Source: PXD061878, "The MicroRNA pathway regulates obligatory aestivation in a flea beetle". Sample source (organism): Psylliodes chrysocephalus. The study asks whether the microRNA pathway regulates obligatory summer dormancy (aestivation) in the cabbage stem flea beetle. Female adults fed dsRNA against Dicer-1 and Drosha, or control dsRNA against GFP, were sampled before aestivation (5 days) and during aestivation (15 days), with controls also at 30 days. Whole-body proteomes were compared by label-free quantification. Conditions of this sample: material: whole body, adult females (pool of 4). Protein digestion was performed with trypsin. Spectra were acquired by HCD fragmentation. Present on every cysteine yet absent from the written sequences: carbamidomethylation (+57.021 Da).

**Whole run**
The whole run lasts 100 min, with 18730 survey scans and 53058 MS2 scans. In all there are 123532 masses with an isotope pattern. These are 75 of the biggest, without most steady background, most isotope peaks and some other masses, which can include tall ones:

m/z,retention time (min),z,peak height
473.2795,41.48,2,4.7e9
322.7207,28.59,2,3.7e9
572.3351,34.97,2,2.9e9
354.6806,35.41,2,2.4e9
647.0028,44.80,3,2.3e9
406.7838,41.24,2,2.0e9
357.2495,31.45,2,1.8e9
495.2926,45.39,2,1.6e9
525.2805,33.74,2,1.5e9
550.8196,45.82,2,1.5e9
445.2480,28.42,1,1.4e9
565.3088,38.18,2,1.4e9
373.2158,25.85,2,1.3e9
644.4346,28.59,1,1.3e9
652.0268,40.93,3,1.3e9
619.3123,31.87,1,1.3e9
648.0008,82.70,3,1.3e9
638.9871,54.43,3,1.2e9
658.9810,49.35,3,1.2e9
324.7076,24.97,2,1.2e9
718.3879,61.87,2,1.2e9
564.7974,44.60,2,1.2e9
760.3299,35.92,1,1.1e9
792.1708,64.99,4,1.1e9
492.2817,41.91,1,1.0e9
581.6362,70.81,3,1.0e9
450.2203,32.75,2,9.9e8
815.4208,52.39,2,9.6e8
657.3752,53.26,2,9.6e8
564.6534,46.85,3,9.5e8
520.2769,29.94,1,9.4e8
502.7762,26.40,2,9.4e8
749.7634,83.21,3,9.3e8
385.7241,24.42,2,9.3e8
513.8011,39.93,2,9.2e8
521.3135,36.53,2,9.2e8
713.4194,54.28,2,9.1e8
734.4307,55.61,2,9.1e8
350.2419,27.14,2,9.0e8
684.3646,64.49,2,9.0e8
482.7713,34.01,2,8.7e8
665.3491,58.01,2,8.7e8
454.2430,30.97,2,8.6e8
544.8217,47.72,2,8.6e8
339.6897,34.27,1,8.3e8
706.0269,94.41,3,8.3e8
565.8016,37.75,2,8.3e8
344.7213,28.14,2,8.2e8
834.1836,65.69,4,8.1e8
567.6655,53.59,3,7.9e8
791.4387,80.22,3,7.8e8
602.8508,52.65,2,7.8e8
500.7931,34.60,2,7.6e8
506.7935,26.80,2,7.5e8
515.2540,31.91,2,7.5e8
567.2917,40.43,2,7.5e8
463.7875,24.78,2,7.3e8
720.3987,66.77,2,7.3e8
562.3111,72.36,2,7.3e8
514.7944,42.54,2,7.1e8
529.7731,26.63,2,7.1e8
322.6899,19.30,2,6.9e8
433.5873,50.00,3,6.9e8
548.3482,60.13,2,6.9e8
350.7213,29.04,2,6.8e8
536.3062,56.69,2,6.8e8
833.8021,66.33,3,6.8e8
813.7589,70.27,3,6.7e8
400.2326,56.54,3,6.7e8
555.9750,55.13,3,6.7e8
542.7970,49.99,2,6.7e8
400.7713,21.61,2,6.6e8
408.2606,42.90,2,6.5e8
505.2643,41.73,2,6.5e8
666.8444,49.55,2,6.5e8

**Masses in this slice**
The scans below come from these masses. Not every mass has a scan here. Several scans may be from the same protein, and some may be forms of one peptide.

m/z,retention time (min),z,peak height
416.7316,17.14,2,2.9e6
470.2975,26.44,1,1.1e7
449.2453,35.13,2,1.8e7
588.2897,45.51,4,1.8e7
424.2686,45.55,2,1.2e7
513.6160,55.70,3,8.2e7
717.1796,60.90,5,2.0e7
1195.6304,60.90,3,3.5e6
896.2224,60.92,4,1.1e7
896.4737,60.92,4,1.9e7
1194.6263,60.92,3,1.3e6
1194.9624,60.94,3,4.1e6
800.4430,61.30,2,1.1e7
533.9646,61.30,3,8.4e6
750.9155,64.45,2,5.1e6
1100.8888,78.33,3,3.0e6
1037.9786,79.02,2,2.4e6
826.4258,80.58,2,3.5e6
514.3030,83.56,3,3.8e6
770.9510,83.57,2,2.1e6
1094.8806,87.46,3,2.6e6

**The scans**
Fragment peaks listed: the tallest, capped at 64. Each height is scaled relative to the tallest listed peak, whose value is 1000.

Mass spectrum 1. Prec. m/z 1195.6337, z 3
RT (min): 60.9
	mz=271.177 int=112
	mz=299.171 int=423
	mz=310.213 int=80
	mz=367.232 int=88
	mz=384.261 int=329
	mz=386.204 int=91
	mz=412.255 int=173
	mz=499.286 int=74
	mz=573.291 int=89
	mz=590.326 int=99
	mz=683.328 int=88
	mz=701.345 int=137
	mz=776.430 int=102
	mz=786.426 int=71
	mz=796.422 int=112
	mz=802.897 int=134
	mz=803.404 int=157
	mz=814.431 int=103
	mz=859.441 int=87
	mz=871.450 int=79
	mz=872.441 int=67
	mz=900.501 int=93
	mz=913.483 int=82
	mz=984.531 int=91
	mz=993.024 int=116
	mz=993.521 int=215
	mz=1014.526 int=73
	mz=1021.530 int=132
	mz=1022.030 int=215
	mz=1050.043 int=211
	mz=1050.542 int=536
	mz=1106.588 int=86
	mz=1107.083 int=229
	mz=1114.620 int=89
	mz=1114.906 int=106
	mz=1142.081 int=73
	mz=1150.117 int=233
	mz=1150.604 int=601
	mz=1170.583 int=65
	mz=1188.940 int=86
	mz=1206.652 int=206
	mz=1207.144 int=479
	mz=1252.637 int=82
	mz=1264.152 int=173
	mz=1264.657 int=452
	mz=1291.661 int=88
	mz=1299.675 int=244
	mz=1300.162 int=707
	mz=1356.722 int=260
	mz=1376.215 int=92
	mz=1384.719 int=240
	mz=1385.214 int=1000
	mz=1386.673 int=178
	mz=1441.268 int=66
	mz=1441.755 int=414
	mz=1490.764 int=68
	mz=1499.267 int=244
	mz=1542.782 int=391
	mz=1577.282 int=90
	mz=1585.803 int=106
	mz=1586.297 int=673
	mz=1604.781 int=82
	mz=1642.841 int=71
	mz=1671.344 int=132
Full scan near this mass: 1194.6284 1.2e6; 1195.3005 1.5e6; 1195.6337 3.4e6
Identified fragments: 271.177 -> a4; 299.171 -> b4; 384.261 -> a5; 412.255 -> b5; 499.286 -> b6; 573.291 -> y5-NH3; 590.326 -> y5; 683.328 -> b8-H2O; 701.345 -> b8; 776.430 -> y7; 796.422 -> b9-H2O; 802.897 -> y15++; 803.404 -> y15++ iso1; 814.431 -> b9; 859.441 -> y16++; 871.450 -> b10; 913.483 -> y8; 984.531 -> b11; 993.024 -> y19++; 993.521 -> y19++ iso1; 1014.526 -> y9; 1021.530 -> y20++; 1022.030 -> y20++ iso1; 1050.043 -> y21++; 1050.542 -> y21++ iso1; 1106.588 -> y22++; 1107.083 -> y22++ iso1; 1150.117 -> y23++; 1170.583 -> b13; 1188.940 -> parent-NH3+++; 1206.652 -> y24++; 1207.144 -> b27-H2O++; 1252.637 -> y11; 1264.152 -> y25++; 1264.657 -> y25++ iso1; 1299.675 -> y26++; 1376.215 -> y28-NH3++; 1384.719 -> y28++; 1385.214 -> y28++ iso1; 1441.268 -> y29++; 1490.764 -> y13; 1577.282 -> y32-NH3++; 1585.803 -> y32++; 1586.297 -> y32++ iso1; 1604.781 -> y15
Sequence: GALGLSSDLGLADISLGGPGLLGGTHTHTHSVSTINR as its M+3 isotope (99%)

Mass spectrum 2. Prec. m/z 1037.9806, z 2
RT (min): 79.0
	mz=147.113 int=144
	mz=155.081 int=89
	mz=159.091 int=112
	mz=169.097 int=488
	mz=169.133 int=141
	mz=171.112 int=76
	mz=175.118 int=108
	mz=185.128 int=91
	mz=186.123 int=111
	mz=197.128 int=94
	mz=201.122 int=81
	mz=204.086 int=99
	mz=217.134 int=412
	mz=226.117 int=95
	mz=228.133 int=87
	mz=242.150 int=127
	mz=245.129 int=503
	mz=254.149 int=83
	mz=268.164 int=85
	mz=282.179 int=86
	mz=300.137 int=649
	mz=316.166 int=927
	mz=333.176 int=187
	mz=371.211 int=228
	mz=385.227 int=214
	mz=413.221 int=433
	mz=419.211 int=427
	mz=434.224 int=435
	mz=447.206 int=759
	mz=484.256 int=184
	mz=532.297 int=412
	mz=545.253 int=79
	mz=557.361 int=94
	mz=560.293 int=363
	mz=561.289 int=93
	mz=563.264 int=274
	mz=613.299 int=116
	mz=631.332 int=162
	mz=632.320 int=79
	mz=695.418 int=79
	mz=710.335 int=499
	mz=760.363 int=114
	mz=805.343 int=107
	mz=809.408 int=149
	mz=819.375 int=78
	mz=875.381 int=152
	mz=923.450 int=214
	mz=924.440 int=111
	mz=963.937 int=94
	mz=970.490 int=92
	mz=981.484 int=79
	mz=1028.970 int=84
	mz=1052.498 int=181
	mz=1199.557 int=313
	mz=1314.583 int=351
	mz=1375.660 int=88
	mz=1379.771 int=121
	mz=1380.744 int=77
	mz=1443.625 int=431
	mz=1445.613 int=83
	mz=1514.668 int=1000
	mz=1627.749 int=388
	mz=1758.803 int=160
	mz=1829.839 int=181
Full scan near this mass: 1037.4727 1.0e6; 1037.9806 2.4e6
Identified fragments: no assignments
Sequence: none found

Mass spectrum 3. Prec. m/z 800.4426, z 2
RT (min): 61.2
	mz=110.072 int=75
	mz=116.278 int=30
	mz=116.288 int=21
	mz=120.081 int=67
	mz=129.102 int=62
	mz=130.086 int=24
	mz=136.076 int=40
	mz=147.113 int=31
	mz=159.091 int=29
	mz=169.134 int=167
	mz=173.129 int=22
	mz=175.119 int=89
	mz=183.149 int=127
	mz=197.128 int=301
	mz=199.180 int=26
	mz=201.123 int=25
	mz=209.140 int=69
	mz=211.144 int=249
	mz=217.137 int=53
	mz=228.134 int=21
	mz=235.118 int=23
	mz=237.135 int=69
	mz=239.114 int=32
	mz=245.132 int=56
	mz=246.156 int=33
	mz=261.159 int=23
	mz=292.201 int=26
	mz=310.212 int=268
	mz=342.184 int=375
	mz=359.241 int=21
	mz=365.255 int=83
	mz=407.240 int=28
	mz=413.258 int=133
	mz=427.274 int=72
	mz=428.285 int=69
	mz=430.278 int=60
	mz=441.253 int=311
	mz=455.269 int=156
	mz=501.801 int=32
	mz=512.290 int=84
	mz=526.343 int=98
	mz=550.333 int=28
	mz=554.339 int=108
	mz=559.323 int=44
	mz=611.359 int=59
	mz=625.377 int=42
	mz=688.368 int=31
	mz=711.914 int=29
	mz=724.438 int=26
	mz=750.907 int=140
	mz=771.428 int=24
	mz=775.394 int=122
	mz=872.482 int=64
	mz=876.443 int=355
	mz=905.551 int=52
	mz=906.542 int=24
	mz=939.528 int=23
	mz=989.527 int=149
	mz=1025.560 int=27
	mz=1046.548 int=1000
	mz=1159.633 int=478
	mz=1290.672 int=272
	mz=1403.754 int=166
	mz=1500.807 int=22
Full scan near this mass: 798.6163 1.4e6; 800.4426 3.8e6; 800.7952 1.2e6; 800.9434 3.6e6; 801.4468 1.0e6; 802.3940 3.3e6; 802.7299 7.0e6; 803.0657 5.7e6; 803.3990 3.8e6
Identified fragments: 169.134 -> a2; 175.119 -> y1; 183.149 -> internal PL-CO; 197.128 -> b2; 211.144 -> internal PL; 217.137 -> internal LM-CO; 245.132 -> internal LM; 246.156 -> y2; 292.201 -> b3-H2O; 310.212 -> b3; 342.184 -> internal PLM; 359.241 -> y3; 413.258 -> a4; 430.278 -> y4; 441.253 -> b4; 455.269 -> internal PLMI; 512.290 -> internal PLMIG; 526.343 -> a5; 554.339 -> b5; 559.323 -> y5; 611.359 -> b6; 625.377 -> internal PLMIGI; 688.368 -> y6; 724.438 -> b7; 750.907 -> y14++; 775.394 -> y7; 876.443 -> y8; 989.527 -> y9; 1046.548 -> y10; 1159.633 -> y11; 1290.672 -> y12; 1403.754 -> y13; 1500.807 -> y14
Sequence: VPLMIGITSEEAIAR (99%)

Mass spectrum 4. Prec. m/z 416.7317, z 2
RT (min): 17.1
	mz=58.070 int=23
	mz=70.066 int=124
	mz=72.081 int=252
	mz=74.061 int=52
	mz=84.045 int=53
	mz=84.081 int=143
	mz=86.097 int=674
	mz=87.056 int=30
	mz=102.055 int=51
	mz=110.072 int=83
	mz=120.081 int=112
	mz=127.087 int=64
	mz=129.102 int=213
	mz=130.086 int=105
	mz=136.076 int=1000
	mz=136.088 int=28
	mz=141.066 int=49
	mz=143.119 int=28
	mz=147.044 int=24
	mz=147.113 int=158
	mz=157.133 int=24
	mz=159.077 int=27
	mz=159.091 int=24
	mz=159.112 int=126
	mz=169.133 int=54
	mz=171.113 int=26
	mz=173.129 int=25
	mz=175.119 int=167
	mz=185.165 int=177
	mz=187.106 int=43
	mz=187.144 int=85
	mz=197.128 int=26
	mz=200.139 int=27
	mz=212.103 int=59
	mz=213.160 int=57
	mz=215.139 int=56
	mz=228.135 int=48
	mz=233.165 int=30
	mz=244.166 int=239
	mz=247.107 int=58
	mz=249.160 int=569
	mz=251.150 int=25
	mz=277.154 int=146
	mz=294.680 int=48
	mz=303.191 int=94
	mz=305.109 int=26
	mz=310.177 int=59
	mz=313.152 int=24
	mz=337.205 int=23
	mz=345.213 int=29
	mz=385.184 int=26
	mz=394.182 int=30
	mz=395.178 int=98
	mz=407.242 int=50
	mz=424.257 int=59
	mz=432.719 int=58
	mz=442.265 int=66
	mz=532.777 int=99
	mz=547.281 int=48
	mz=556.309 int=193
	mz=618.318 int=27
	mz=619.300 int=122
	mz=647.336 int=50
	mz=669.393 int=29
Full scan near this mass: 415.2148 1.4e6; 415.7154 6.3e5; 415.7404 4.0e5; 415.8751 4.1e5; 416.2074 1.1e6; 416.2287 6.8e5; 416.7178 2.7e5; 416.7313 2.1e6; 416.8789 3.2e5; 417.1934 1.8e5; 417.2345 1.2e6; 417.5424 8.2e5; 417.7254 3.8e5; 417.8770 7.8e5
Identified fragments: 70.066 -> P immonium; 74.061 -> T immonium; 84.081 -> K-NH3 immonium; 86.097 -> L/I immonium; 87.056 -> N immonium; 129.102 -> y1-H2O; 130.086 -> y1-NH3; 136.076 -> Y immonium; 147.113 -> y1; 200.139 -> internal LN-CO; 212.103 -> internal NP; 228.135 -> internal LN; 244.166 -> y2; 249.160 -> a2; 277.154 -> b2; 313.152 -> internal NPT; 345.213 -> y3; 424.257 -> y4-H2O; 442.265 -> y4; 556.309 -> y5; 669.393 -> y6
Sequence: YLNPTPK (99%)

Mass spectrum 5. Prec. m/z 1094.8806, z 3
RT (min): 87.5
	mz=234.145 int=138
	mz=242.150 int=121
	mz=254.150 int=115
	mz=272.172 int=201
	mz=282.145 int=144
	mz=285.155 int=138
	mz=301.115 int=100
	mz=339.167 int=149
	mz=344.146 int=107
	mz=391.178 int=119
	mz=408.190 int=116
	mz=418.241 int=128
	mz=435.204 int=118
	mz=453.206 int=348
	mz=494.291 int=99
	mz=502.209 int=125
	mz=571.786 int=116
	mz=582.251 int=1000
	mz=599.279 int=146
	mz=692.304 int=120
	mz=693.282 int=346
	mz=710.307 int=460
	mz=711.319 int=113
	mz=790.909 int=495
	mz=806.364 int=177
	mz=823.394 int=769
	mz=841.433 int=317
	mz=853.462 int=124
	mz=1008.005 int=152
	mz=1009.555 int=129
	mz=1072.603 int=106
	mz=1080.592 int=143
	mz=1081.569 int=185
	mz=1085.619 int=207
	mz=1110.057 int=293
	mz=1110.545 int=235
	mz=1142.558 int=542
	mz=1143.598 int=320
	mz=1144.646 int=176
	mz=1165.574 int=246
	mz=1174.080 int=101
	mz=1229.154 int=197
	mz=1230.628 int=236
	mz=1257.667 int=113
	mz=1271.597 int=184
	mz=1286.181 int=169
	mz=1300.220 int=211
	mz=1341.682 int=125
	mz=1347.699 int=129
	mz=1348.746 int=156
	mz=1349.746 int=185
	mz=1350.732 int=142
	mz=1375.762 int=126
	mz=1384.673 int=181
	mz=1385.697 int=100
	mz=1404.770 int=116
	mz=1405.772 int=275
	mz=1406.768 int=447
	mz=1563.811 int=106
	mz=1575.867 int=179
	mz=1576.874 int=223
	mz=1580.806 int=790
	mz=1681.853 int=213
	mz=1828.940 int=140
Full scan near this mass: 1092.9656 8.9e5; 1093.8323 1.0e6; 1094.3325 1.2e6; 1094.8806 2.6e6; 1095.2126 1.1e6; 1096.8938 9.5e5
Identified fragments: 234.145 -> y2; 242.150 -> internal QI; 254.150 -> a3; 282.145 -> b3; 285.155 -> internal IGN; 301.115 -> internal GNE; 339.167 -> b4; 391.178 -> internal GFW; 435.204 -> b5-H2O; 453.206 -> b5; 494.291 -> y4; 571.786 -> y10++; 582.251 -> b6; 692.304 -> b7-H2O; 693.282 -> b7-NH3; 710.307 -> b7; 790.909 -> y14++; 806.364 -> b8-NH3; 823.394 -> b8; 841.433 -> y15++; 1008.005 -> y17++; 1110.057 -> y19++; 1142.558 -> y10; 1165.574 -> y20-NH3++; 1174.080 -> y20++; 1230.628 -> y21++; 1271.597 -> y11; 1384.673 -> y12; 1580.806 -> y14; 1681.853 -> y15; 1828.940 -> y16
Sequence: (-17.03)-QGIGNEQIIQGFWFTPVIEPNHDNAFISK (99%)

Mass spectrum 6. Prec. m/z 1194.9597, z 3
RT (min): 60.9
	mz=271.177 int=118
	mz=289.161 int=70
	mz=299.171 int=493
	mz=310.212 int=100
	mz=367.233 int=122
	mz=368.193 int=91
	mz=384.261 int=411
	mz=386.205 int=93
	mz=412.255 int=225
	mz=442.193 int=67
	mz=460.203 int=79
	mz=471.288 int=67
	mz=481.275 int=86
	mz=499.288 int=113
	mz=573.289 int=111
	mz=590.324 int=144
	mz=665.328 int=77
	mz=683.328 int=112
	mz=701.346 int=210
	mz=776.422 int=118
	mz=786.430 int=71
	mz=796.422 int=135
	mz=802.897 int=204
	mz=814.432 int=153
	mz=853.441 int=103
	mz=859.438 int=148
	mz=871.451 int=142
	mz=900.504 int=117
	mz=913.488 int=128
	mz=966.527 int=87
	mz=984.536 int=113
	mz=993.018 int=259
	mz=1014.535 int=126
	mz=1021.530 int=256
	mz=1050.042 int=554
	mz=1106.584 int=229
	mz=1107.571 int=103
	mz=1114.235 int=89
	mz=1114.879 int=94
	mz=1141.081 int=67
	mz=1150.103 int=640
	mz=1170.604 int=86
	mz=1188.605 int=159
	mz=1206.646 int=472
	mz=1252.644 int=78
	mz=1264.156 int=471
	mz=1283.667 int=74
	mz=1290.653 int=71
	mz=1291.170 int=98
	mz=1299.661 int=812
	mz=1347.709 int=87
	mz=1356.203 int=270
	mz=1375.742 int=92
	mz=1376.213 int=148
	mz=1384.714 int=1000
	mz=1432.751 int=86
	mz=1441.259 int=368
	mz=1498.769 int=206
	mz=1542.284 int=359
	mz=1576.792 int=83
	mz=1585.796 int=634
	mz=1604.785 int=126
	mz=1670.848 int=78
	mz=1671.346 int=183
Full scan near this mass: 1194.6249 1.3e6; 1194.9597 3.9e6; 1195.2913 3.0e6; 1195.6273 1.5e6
Identified fragments: 271.177 -> a4; 289.161 -> y2; 299.171 -> b4; 384.261 -> a5; 412.255 -> b5; 481.275 -> b6-H2O; 499.288 -> b6; 573.289 -> y5-NH3; 590.324 -> y5; 683.328 -> b8-H2O; 701.346 -> b8; 776.422 -> y7; 786.430 -> a9; 796.422 -> b9-H2O; 802.897 -> y15++; 814.432 -> b9; 853.441 -> b10-H2O; 859.438 -> y16++; 871.451 -> b10; 913.488 -> y8; 966.527 -> b11-H2O; 984.536 -> b11; 993.018 -> y19++; 1014.535 -> y9; 1021.530 -> y20++; 1050.042 -> y21++; 1106.584 -> y22++; 1141.081 -> y23-H2O++; 1150.103 -> y23++; 1170.604 -> b13; 1188.605 -> parent-H2O+++; 1206.646 -> y24++; 1252.644 -> y11; 1264.156 -> y25++; 1283.667 -> b14; 1290.653 -> y26-H2O++; 1291.170 -> y26-NH3++; 1299.661 -> y26++; 1347.709 -> y27-NH3++; 1356.203 -> y27++; 1375.742 -> y28-H2O++; 1376.213 -> y28-NH3++; 1384.714 -> y28++; 1432.751 -> y29-NH3++; 1441.259 -> y29++; 1498.769 -> y30++; 1542.284 -> y31++; 1576.792 -> y32-H2O++; 1585.796 -> y32++; 1604.785 -> y15; 1670.848 -> y34++; 1671.346 -> y34++ iso1
Sequence: GALGLSSDLGLADISLGGPGLLGGTHTHTHSVSTINR as its M+1 isotope (99%)

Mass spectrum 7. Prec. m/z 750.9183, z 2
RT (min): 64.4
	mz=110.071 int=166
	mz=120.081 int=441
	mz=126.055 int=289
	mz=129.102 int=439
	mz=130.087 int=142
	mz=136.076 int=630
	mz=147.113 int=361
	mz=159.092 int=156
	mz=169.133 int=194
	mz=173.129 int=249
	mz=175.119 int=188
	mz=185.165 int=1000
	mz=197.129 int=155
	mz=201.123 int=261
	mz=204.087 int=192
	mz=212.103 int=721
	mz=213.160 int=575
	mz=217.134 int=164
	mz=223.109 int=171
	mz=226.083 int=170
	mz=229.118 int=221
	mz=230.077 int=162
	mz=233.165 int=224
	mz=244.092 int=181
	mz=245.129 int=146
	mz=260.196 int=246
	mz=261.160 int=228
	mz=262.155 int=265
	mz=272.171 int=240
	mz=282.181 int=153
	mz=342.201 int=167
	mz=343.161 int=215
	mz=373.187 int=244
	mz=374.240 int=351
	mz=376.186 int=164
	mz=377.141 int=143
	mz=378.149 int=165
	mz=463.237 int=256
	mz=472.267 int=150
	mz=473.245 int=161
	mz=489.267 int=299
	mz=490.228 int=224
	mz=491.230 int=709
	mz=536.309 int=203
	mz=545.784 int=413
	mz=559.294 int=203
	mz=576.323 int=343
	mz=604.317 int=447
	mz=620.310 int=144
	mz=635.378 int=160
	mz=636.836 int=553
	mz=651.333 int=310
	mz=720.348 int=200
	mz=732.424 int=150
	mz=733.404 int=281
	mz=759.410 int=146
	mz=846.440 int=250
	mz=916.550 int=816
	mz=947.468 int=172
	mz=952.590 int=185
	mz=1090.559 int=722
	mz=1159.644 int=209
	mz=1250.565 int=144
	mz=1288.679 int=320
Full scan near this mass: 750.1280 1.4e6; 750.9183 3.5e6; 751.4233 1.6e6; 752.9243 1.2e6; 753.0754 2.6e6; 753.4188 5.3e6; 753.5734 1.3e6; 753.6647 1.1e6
Identified fragments: 120.081 -> F immonium; 129.102 -> y1-H2O; 130.087 -> y1-NH3; 147.113 -> y1; 185.165 -> a2; 213.160 -> b2; 260.196 -> y2; 282.181 -> internal PAL; 342.201 -> b3; 343.161 -> internal VEN; 376.186 -> internal VEF; 489.267 -> internal LVEF; 536.309 -> y4; 635.378 -> y5; 916.550 -> y8; 1159.644 -> y10; 1288.679 -> y11
Sequence: IVENEPALVEFLK (99%)

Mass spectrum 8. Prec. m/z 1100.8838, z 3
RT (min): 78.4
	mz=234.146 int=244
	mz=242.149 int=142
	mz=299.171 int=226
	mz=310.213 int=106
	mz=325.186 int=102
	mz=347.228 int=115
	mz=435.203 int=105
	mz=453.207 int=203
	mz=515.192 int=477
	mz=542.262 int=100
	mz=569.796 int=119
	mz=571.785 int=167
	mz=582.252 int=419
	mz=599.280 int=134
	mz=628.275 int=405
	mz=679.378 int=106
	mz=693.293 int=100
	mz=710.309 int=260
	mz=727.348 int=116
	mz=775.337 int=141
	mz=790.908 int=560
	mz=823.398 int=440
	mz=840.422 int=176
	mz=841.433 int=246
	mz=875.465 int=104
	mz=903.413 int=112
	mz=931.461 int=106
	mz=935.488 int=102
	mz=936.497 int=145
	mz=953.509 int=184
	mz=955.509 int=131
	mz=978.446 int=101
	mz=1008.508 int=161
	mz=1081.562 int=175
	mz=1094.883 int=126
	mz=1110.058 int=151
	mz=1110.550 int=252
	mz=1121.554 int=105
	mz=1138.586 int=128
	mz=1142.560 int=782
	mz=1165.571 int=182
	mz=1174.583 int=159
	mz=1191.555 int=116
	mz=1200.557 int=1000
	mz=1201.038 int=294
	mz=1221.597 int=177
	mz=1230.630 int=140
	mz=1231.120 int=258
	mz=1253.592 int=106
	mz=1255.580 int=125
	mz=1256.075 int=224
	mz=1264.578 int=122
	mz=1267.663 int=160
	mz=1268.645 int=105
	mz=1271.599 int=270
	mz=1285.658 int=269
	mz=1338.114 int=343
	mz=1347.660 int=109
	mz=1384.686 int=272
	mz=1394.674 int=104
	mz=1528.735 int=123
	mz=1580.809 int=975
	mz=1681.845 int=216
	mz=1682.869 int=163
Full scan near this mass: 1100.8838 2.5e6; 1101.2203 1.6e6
Identified fragments: 234.146 -> y2; 242.149 -> internal QI; 299.171 -> b3; 310.213 -> internal PVI; 347.228 -> y3; 435.203 -> internal WFT; 453.207 -> b5-NH3; 571.785 -> y10++; 582.252 -> b6-NH3; 599.280 -> b6; 679.378 -> y6; 710.309 -> b7-NH3; 727.348 -> b7; 790.908 -> y14++; 823.398 -> b8-NH3; 840.422 -> b8; 841.433 -> y15++; 931.461 -> y8; 935.488 -> b9-H2O; 936.497 -> b9-H2O iso1; 953.509 -> b9; 1081.562 -> b10; 1094.883 -> parent-NH3+++; 1110.058 -> y19++; 1121.554 -> b11-NH3; 1138.586 -> b11; 1142.560 -> y10; 1165.571 -> y20-NH3++; 1230.630 -> y21++; 1253.592 -> y11-H2O; 1267.663 -> b12-H2O; 1268.645 -> b12-NH3; 1271.599 -> y11; 1285.658 -> b12; 1384.686 -> y12; 1394.674 -> b25-H2O++; 1580.809 -> y14; 1681.845 -> y15
Sequence: QGIGNEQIIQGFWFTPVIEPNHDNAFISK as its M+1 isotope (50%)

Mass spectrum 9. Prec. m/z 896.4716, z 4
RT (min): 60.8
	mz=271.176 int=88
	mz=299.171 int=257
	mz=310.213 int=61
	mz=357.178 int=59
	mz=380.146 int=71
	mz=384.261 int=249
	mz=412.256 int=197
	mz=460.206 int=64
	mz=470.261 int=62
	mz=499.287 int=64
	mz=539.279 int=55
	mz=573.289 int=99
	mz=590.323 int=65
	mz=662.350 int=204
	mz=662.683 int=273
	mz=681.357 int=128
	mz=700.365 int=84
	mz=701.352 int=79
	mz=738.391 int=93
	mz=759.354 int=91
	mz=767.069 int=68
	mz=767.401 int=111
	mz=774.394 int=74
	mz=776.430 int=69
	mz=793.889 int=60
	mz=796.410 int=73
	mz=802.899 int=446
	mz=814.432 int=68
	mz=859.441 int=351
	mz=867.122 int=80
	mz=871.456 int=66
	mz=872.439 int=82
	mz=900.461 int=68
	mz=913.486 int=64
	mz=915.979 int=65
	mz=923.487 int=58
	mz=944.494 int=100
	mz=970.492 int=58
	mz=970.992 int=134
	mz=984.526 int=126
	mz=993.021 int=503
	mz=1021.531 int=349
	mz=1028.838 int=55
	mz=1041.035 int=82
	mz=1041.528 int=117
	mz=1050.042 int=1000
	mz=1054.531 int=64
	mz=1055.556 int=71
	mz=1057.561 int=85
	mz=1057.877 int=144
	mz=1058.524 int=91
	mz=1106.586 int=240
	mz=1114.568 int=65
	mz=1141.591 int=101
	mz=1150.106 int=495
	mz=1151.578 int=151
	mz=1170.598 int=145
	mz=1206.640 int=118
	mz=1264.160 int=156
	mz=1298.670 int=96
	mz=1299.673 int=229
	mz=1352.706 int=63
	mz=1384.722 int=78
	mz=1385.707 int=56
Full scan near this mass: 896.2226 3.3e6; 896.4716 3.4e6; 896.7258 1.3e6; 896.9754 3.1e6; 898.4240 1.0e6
Identified fragments: 271.176 -> a4; 299.171 -> b4; 357.178 -> internal GLAD; 384.261 -> a5; 412.256 -> b5; 499.287 -> b6; 573.289 -> y16+++; 590.323 -> y5; 662.350 -> y19+++; 662.683 -> y19+++ iso1; 681.357 -> y20+++; 700.365 -> y21+++; 701.352 -> b8; 767.069 -> y23+++; 767.401 -> y23+++ iso1; 774.394 -> y14++; 776.430 -> y7; 793.889 -> y15-H2O++; 796.410 -> b9-H2O; 802.899 -> y15++; 814.432 -> b9; 859.441 -> y16++; 871.456 -> b10; 913.486 -> y8; 915.979 -> y17++; 923.487 -> y28+++; 944.494 -> y18++; 984.526 -> b11; 993.021 -> y19++; 1021.531 -> y20++; 1041.035 -> y21-H2O++; 1041.528 -> y21-NH3++; 1050.042 -> y21++; 1106.586 -> y22++; 1141.591 -> y23-NH3++; 1150.106 -> y23++; 1151.578 -> y10; 1170.598 -> b13; 1206.640 -> y24++; 1264.160 -> y25++; 1299.673 -> y26++; 1352.706 -> b15-H2O; 1384.722 -> y28++
Sequence: GALGLSSDLGLADISLGGPGLLGGTHTHTHSVSTINR as its M+1 isotope (99%)

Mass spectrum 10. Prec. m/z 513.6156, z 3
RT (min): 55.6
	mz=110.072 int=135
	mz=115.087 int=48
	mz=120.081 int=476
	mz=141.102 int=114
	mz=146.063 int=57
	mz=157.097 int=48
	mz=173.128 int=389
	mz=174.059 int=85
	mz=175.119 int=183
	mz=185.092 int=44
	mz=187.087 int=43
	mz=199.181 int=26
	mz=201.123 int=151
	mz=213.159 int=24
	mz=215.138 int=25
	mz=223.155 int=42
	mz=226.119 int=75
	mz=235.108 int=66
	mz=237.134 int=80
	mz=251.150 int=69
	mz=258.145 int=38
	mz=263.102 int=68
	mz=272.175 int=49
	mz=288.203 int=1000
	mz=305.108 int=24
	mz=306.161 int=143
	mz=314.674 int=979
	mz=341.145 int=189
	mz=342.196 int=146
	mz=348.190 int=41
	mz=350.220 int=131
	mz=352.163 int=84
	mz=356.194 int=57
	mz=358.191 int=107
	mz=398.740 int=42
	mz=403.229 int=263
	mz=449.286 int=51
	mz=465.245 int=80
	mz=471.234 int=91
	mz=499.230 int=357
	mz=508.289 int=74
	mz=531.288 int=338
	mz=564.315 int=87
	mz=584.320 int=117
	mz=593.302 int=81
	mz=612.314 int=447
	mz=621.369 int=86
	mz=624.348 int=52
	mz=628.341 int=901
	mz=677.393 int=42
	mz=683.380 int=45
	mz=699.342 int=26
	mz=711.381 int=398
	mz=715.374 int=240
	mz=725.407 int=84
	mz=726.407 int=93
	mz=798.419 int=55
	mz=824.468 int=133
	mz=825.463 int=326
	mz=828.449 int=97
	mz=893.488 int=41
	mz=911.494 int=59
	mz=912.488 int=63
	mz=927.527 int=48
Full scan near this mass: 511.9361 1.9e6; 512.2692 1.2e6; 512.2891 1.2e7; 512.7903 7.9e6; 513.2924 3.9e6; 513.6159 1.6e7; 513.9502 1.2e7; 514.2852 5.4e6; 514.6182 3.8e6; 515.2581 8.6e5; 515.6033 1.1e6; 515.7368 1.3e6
Identified fragments: no assignments
Sequence: unassigned

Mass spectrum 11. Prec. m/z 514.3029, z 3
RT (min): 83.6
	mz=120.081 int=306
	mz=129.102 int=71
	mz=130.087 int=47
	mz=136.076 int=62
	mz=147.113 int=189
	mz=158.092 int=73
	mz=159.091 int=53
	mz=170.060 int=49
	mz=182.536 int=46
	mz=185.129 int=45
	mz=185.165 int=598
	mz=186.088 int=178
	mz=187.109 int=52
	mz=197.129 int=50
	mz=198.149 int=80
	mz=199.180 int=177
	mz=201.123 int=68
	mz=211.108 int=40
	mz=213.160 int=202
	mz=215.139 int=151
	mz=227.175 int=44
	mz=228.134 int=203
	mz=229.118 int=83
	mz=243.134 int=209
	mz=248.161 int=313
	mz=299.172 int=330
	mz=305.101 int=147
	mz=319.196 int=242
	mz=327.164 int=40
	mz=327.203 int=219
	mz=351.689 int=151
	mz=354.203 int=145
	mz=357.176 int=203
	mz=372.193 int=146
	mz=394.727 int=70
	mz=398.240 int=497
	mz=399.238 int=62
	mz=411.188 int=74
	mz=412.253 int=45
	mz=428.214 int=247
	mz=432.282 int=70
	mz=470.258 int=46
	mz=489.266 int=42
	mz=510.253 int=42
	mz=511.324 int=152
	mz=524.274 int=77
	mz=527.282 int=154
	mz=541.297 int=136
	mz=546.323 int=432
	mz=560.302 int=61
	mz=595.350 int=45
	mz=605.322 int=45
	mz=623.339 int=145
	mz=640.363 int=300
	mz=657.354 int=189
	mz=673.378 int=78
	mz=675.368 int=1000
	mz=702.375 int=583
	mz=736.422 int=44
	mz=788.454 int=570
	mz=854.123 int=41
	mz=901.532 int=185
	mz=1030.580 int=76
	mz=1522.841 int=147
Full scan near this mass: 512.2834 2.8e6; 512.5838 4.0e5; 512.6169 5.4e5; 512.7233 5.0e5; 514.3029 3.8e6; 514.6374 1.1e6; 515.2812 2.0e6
Identified fragments: 129.102 -> y1-H2O; 130.087 -> y1-NH3; 147.113 -> y1; 158.092 -> internal NA-CO; 185.129 -> internal AL; 185.165 -> a2; 186.088 -> internal NA; 199.180 -> internal LL-CO; 213.160 -> b2; 215.139 -> internal LE-CO; 227.175 -> internal LL; 228.134 -> internal IN; 243.134 -> internal LE; 248.161 -> y2; 299.172 -> internal INA; 319.196 -> y3; 327.203 -> b3; 357.176 -> internal LEN; 394.727 -> y7++; 398.240 -> b4; 412.253 -> internal INAL; 428.214 -> internal NALE; 432.282 -> y4; 470.258 -> internal LLEN; 511.324 -> b5; 546.323 -> y5; 623.339 -> b6-NH3; 640.363 -> b6; 657.354 -> y6-H2O; 675.368 -> y6; 736.422 -> b7-NH3; 788.454 -> y7; 901.532 -> y8; 1030.580 -> y9
Sequence: VINALELLENLATK (99%)

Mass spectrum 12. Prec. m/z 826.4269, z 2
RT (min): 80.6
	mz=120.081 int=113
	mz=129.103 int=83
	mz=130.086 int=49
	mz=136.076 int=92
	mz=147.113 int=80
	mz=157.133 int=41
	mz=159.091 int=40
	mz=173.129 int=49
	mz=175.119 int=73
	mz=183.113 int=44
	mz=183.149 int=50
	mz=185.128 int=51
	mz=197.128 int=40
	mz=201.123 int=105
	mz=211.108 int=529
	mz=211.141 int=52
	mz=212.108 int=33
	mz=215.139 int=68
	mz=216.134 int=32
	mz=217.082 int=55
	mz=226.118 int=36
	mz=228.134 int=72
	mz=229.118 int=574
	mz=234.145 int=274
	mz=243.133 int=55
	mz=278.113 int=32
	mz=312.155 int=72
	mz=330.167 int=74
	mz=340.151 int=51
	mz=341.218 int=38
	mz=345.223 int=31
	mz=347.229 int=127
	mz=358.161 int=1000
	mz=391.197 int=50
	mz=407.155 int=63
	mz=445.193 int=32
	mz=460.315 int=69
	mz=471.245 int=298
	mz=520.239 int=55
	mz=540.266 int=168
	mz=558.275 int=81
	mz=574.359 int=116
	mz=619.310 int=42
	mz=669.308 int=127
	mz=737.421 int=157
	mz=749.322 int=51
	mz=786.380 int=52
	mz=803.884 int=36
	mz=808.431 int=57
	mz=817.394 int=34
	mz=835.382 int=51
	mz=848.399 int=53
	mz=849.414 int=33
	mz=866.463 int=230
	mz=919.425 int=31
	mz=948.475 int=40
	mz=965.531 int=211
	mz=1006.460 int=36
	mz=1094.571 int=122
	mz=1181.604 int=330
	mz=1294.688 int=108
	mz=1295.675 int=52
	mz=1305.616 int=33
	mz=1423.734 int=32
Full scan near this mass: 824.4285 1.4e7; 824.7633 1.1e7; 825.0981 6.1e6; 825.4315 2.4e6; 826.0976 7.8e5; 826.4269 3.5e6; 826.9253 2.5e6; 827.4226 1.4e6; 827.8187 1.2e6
Identified fragments: 129.103 -> y1-H2O; 130.086 -> y1-NH3; 136.076 -> Y immonium; 147.113 -> y1; 201.123 -> a2; 211.108 -> b2-H2O; 212.108 -> b2-H2O iso1; 215.139 -> internal EL-CO; 216.134 -> y2-H2O; 217.082 -> internal SE; 228.134 -> internal NL; 229.118 -> b2; 234.145 -> y2; 243.133 -> internal EL; 278.113 -> internal YN; 330.167 -> a3; 340.151 -> b3-H2O; 341.218 -> internal NLI; 347.229 -> y3; 358.161 -> b3; 391.197 -> internal YNL; 407.155 -> internal EYN; 445.193 -> internal SEVE; 460.315 -> y4; 471.245 -> b4; 520.239 -> internal EYNL; 540.266 -> b5-H2O; 558.275 -> b5; 574.359 -> y5; 669.308 -> b6-H2O; 737.421 -> y6; 786.380 -> b7; 866.463 -> y7; 965.531 -> y8; 1094.571 -> y9; 1181.604 -> y10; 1294.688 -> y11; 1305.616 -> b11; 1423.734 -> y12
Sequence: (+42.01)-SVELSEVEYNLISK (99%)

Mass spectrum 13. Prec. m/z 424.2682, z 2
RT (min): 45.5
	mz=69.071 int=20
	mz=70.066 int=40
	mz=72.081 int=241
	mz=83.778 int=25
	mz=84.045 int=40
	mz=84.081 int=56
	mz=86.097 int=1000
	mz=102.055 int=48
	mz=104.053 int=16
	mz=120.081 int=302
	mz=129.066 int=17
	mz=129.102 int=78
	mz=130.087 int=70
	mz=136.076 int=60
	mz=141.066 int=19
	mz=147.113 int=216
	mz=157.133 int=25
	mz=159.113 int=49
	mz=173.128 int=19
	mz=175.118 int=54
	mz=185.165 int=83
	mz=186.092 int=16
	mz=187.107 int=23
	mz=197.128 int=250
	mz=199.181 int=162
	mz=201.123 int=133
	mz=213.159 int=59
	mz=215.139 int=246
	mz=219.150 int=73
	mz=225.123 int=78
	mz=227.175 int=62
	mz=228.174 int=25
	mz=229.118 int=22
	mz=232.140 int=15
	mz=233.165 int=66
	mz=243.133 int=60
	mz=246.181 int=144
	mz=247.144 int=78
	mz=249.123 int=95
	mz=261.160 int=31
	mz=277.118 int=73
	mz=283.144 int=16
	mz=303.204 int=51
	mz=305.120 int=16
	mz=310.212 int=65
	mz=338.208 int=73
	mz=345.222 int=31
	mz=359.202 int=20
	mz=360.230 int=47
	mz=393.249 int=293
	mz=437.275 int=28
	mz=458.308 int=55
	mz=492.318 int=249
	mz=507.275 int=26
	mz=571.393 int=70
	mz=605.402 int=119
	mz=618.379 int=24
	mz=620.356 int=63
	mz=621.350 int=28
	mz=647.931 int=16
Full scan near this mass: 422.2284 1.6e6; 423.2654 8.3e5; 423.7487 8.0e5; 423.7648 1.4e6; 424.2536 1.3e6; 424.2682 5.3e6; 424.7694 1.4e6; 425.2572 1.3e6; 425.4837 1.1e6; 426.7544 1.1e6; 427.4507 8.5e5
Identified fragments: 72.081 -> V immonium; 84.045 -> E-H2O immonium; 84.081 -> K-NH3 immonium; 86.097 -> L/I immonium; 102.055 -> a1; 120.081 -> F immonium; 129.102 -> y1-H2O; 130.087 -> y1-NH3; 147.113 -> y1; 185.165 -> internal IV-CO; 199.181 -> internal LI-CO; 213.159 -> internal IV; 215.139 -> a2; 219.150 -> internal VF-CO; 225.123 -> b2-H2O; 227.175 -> internal LI; 243.133 -> b2; 246.181 -> y2; 247.144 -> internal VF; 303.204 -> y5++; 338.208 -> b3-H2O; 360.230 -> internal IVF; 393.249 -> y3; 437.275 -> b4-H2O; 492.318 -> y4; 605.402 -> y5
Sequence: ELIVFVK (98%)

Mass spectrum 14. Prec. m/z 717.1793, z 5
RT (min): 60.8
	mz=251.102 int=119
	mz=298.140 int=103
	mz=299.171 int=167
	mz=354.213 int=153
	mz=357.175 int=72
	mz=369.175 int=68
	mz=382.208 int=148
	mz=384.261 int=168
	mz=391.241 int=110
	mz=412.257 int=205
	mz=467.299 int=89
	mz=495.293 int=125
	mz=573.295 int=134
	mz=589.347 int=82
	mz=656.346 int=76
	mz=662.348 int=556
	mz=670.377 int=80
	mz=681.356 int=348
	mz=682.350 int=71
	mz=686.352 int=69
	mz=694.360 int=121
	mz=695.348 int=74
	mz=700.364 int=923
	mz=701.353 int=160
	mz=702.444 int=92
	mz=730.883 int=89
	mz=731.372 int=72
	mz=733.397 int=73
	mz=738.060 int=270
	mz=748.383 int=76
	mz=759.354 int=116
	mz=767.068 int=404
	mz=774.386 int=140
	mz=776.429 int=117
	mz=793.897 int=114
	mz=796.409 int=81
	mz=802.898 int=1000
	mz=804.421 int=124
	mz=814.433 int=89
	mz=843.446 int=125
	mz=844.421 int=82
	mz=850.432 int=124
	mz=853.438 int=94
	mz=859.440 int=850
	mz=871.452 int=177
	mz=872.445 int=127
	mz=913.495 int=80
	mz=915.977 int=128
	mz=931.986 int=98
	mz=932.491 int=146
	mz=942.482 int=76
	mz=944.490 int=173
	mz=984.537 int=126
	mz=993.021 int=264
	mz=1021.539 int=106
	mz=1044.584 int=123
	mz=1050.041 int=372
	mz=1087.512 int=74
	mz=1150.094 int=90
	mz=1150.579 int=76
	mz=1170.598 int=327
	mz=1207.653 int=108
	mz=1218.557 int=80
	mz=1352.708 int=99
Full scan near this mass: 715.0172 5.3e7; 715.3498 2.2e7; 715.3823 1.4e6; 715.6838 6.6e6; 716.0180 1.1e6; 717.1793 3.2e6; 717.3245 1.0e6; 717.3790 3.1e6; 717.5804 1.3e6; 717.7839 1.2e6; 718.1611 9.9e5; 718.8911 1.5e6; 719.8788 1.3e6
Identified fragments: 299.171 -> b4; 357.175 -> internal GLAD; 384.261 -> a5; 412.257 -> b5; 495.293 -> internal PGLLGG; 573.295 -> y16+++; 662.348 -> y19+++; 681.356 -> y20+++; 686.352 -> y12-H2O++; 695.348 -> y12++; 700.364 -> y21+++; 701.353 -> b8; 738.060 -> y22+++; 767.068 -> y23+++; 774.386 -> y14++; 776.429 -> y7; 793.897 -> y15-H2O++; 802.898 -> y15++; 814.433 -> b9; 850.432 -> y16-H2O++; 853.438 -> b10-H2O; 859.440 -> y16++; 871.452 -> b10; 913.495 -> y8; 915.977 -> y17++; 944.490 -> y18++; 984.537 -> b11; 993.021 -> y19++; 1021.539 -> y20++; 1050.041 -> y21++; 1150.094 -> y23++; 1170.598 -> b13; 1352.708 -> b15-H2O
Sequence: GALGLSSDLGLADISLGGPGLLGGTHTHTHSVSTINR (99%)

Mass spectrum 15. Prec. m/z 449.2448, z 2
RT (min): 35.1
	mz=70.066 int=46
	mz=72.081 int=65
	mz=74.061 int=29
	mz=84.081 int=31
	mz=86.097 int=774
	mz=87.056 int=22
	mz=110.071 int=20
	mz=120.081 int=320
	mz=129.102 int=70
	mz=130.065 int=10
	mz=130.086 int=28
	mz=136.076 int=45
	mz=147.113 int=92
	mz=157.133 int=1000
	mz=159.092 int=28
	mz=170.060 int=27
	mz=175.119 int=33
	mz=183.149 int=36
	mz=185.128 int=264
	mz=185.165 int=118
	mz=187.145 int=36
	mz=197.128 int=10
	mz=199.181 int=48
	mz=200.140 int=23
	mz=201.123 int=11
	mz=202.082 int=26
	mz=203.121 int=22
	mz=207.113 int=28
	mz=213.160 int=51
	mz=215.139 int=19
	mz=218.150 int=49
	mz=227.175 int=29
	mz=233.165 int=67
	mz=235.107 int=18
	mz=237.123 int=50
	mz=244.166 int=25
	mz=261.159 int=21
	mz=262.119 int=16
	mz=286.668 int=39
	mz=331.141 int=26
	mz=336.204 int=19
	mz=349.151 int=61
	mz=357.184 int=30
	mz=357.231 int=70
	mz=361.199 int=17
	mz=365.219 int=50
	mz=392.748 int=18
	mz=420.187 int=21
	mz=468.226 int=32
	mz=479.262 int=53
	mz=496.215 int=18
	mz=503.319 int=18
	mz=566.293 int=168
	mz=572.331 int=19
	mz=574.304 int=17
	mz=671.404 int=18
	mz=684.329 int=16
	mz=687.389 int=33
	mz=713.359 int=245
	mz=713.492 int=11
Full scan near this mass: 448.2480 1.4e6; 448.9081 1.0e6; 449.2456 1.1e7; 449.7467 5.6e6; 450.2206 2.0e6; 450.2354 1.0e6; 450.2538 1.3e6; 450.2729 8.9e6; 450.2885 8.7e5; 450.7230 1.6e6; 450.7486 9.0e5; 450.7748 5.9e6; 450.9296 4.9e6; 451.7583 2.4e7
Identified fragments: 84.081 -> K-NH3 immonium; 86.097 -> L/I immonium; 87.056 -> N immonium; 120.081 -> F immonium; 129.102 -> y1-H2O; 130.086 -> y1-NH3; 147.113 -> y1; 157.133 -> a2; 185.128 -> b2; 200.140 -> y2-H2O; 201.123 -> y2-NH3; 202.082 -> internal SN; 207.113 -> internal FS-CO; 218.150 -> y2; 233.165 -> internal LF-CO; 235.107 -> internal FS; 261.159 -> internal LF; 262.119 -> internal NF; 331.141 -> internal FSN-H2O; 349.151 -> internal FSN; 357.184 -> y6++; 365.219 -> y3; 420.187 -> internal SNFA; 479.262 -> y4; 566.293 -> y5; 713.359 -> y6
Sequence: ALFSNFAK (95%)

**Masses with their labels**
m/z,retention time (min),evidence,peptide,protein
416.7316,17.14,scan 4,YLNPTPK,Carboxylic ester hydrolase (A0A9P0GHM9)
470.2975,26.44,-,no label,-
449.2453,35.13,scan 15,ALFSNFAK,Carboxylic ester hydrolase (A0A9P0GHM9)
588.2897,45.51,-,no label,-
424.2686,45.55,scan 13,ELIVFVK,CHK kinase-like domain-containing protein (A0A9P0G4P8)
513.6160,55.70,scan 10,no label,-
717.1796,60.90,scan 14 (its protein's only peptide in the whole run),GALGLSSDLGLADISLGGPGLLGGTHTHTHSVSTINR,Uncharacterized protein (A0A9P0CI44) (rests on one peptide)
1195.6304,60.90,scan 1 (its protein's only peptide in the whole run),GALGLSSDLGLADISLGGPGLLGGTHTHTHSVSTINR as its M+3 isotope,Uncharacterized protein (A0A9P0CI44) (rests on one peptide)
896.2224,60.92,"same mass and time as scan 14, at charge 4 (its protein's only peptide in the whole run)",GALGLSSDLGLADISLGGPGLLGGTHTHTHSVSTINR,Uncharacterized protein (A0A9P0CI44) (rests on one peptide)
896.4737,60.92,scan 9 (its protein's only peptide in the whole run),GALGLSSDLGLADISLGGPGLLGGTHTHTHSVSTINR as its M+1 isotope,Uncharacterized protein (A0A9P0CI44) (rests on one peptide)
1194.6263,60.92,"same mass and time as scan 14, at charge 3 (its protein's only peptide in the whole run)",GALGLSSDLGLADISLGGPGLLGGTHTHTHSVSTINR,Uncharacterized protein (A0A9P0CI44) (rests on one peptide)
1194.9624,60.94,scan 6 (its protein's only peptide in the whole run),GALGLSSDLGLADISLGGPGLLGGTHTHTHSVSTINR as its M+1 isotope,Uncharacterized protein (A0A9P0CI44) (rests on one peptide)
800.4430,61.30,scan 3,VPLMIGITSEEAIAR,Carboxylic ester hydrolase (A0A9P0GHM9)
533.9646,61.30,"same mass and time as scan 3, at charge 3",VPLMIGITSEEAIAR,Carboxylic ester hydrolase (A0A9P0GHM9)
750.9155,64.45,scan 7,IVENEPALVEFLK,CHK kinase-like domain-containing protein (A0A9P0G4P8)
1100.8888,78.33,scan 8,QGIGNEQIIQGFWFTPVIEPNHDNAFISK as its M+1 isotope (uncertain),"Carboxylic ester hydrolase (A0A9P0GHM9), if the peptide is right"
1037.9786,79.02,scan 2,no label,-
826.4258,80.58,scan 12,(+42.01)-SVELSEVEYNLISK,CHK kinase-like domain-containing protein (A0A9P0G4P8)
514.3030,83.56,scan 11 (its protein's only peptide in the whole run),VINALELLENLATK,RILP-like protein homolog (A0A9P0D100) (rests on one peptide)
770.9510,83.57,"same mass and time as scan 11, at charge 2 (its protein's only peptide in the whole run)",VINALELLENLATK,RILP-like protein homolog (A0A9P0D100) (rests on one peptide)
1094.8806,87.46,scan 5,(-17.03)-QGIGNEQIIQGFWFTPVIEPNHDNAFISK,Carboxylic ester hydrolase (A0A9P0GHM9)

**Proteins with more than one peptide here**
- Scans 3, 4, 5 and 15: 4 peptides of Carboxylic ester hydrolase (PSYICH_LOCUS10734, A0A9P0GHM9). These scans cover residues 293-321, 335-349 and 489-503 of its 557 residues. Scan 8 may belong here too.
- Scans 7, 12 and 13: 3 peptides of CHK kinase-like domain-containing protein (PSYICH_LOCUS3043, A0A9P0G4P8). These scans cover residues 2-15, 210-222 and 395-401 of its 408 residues.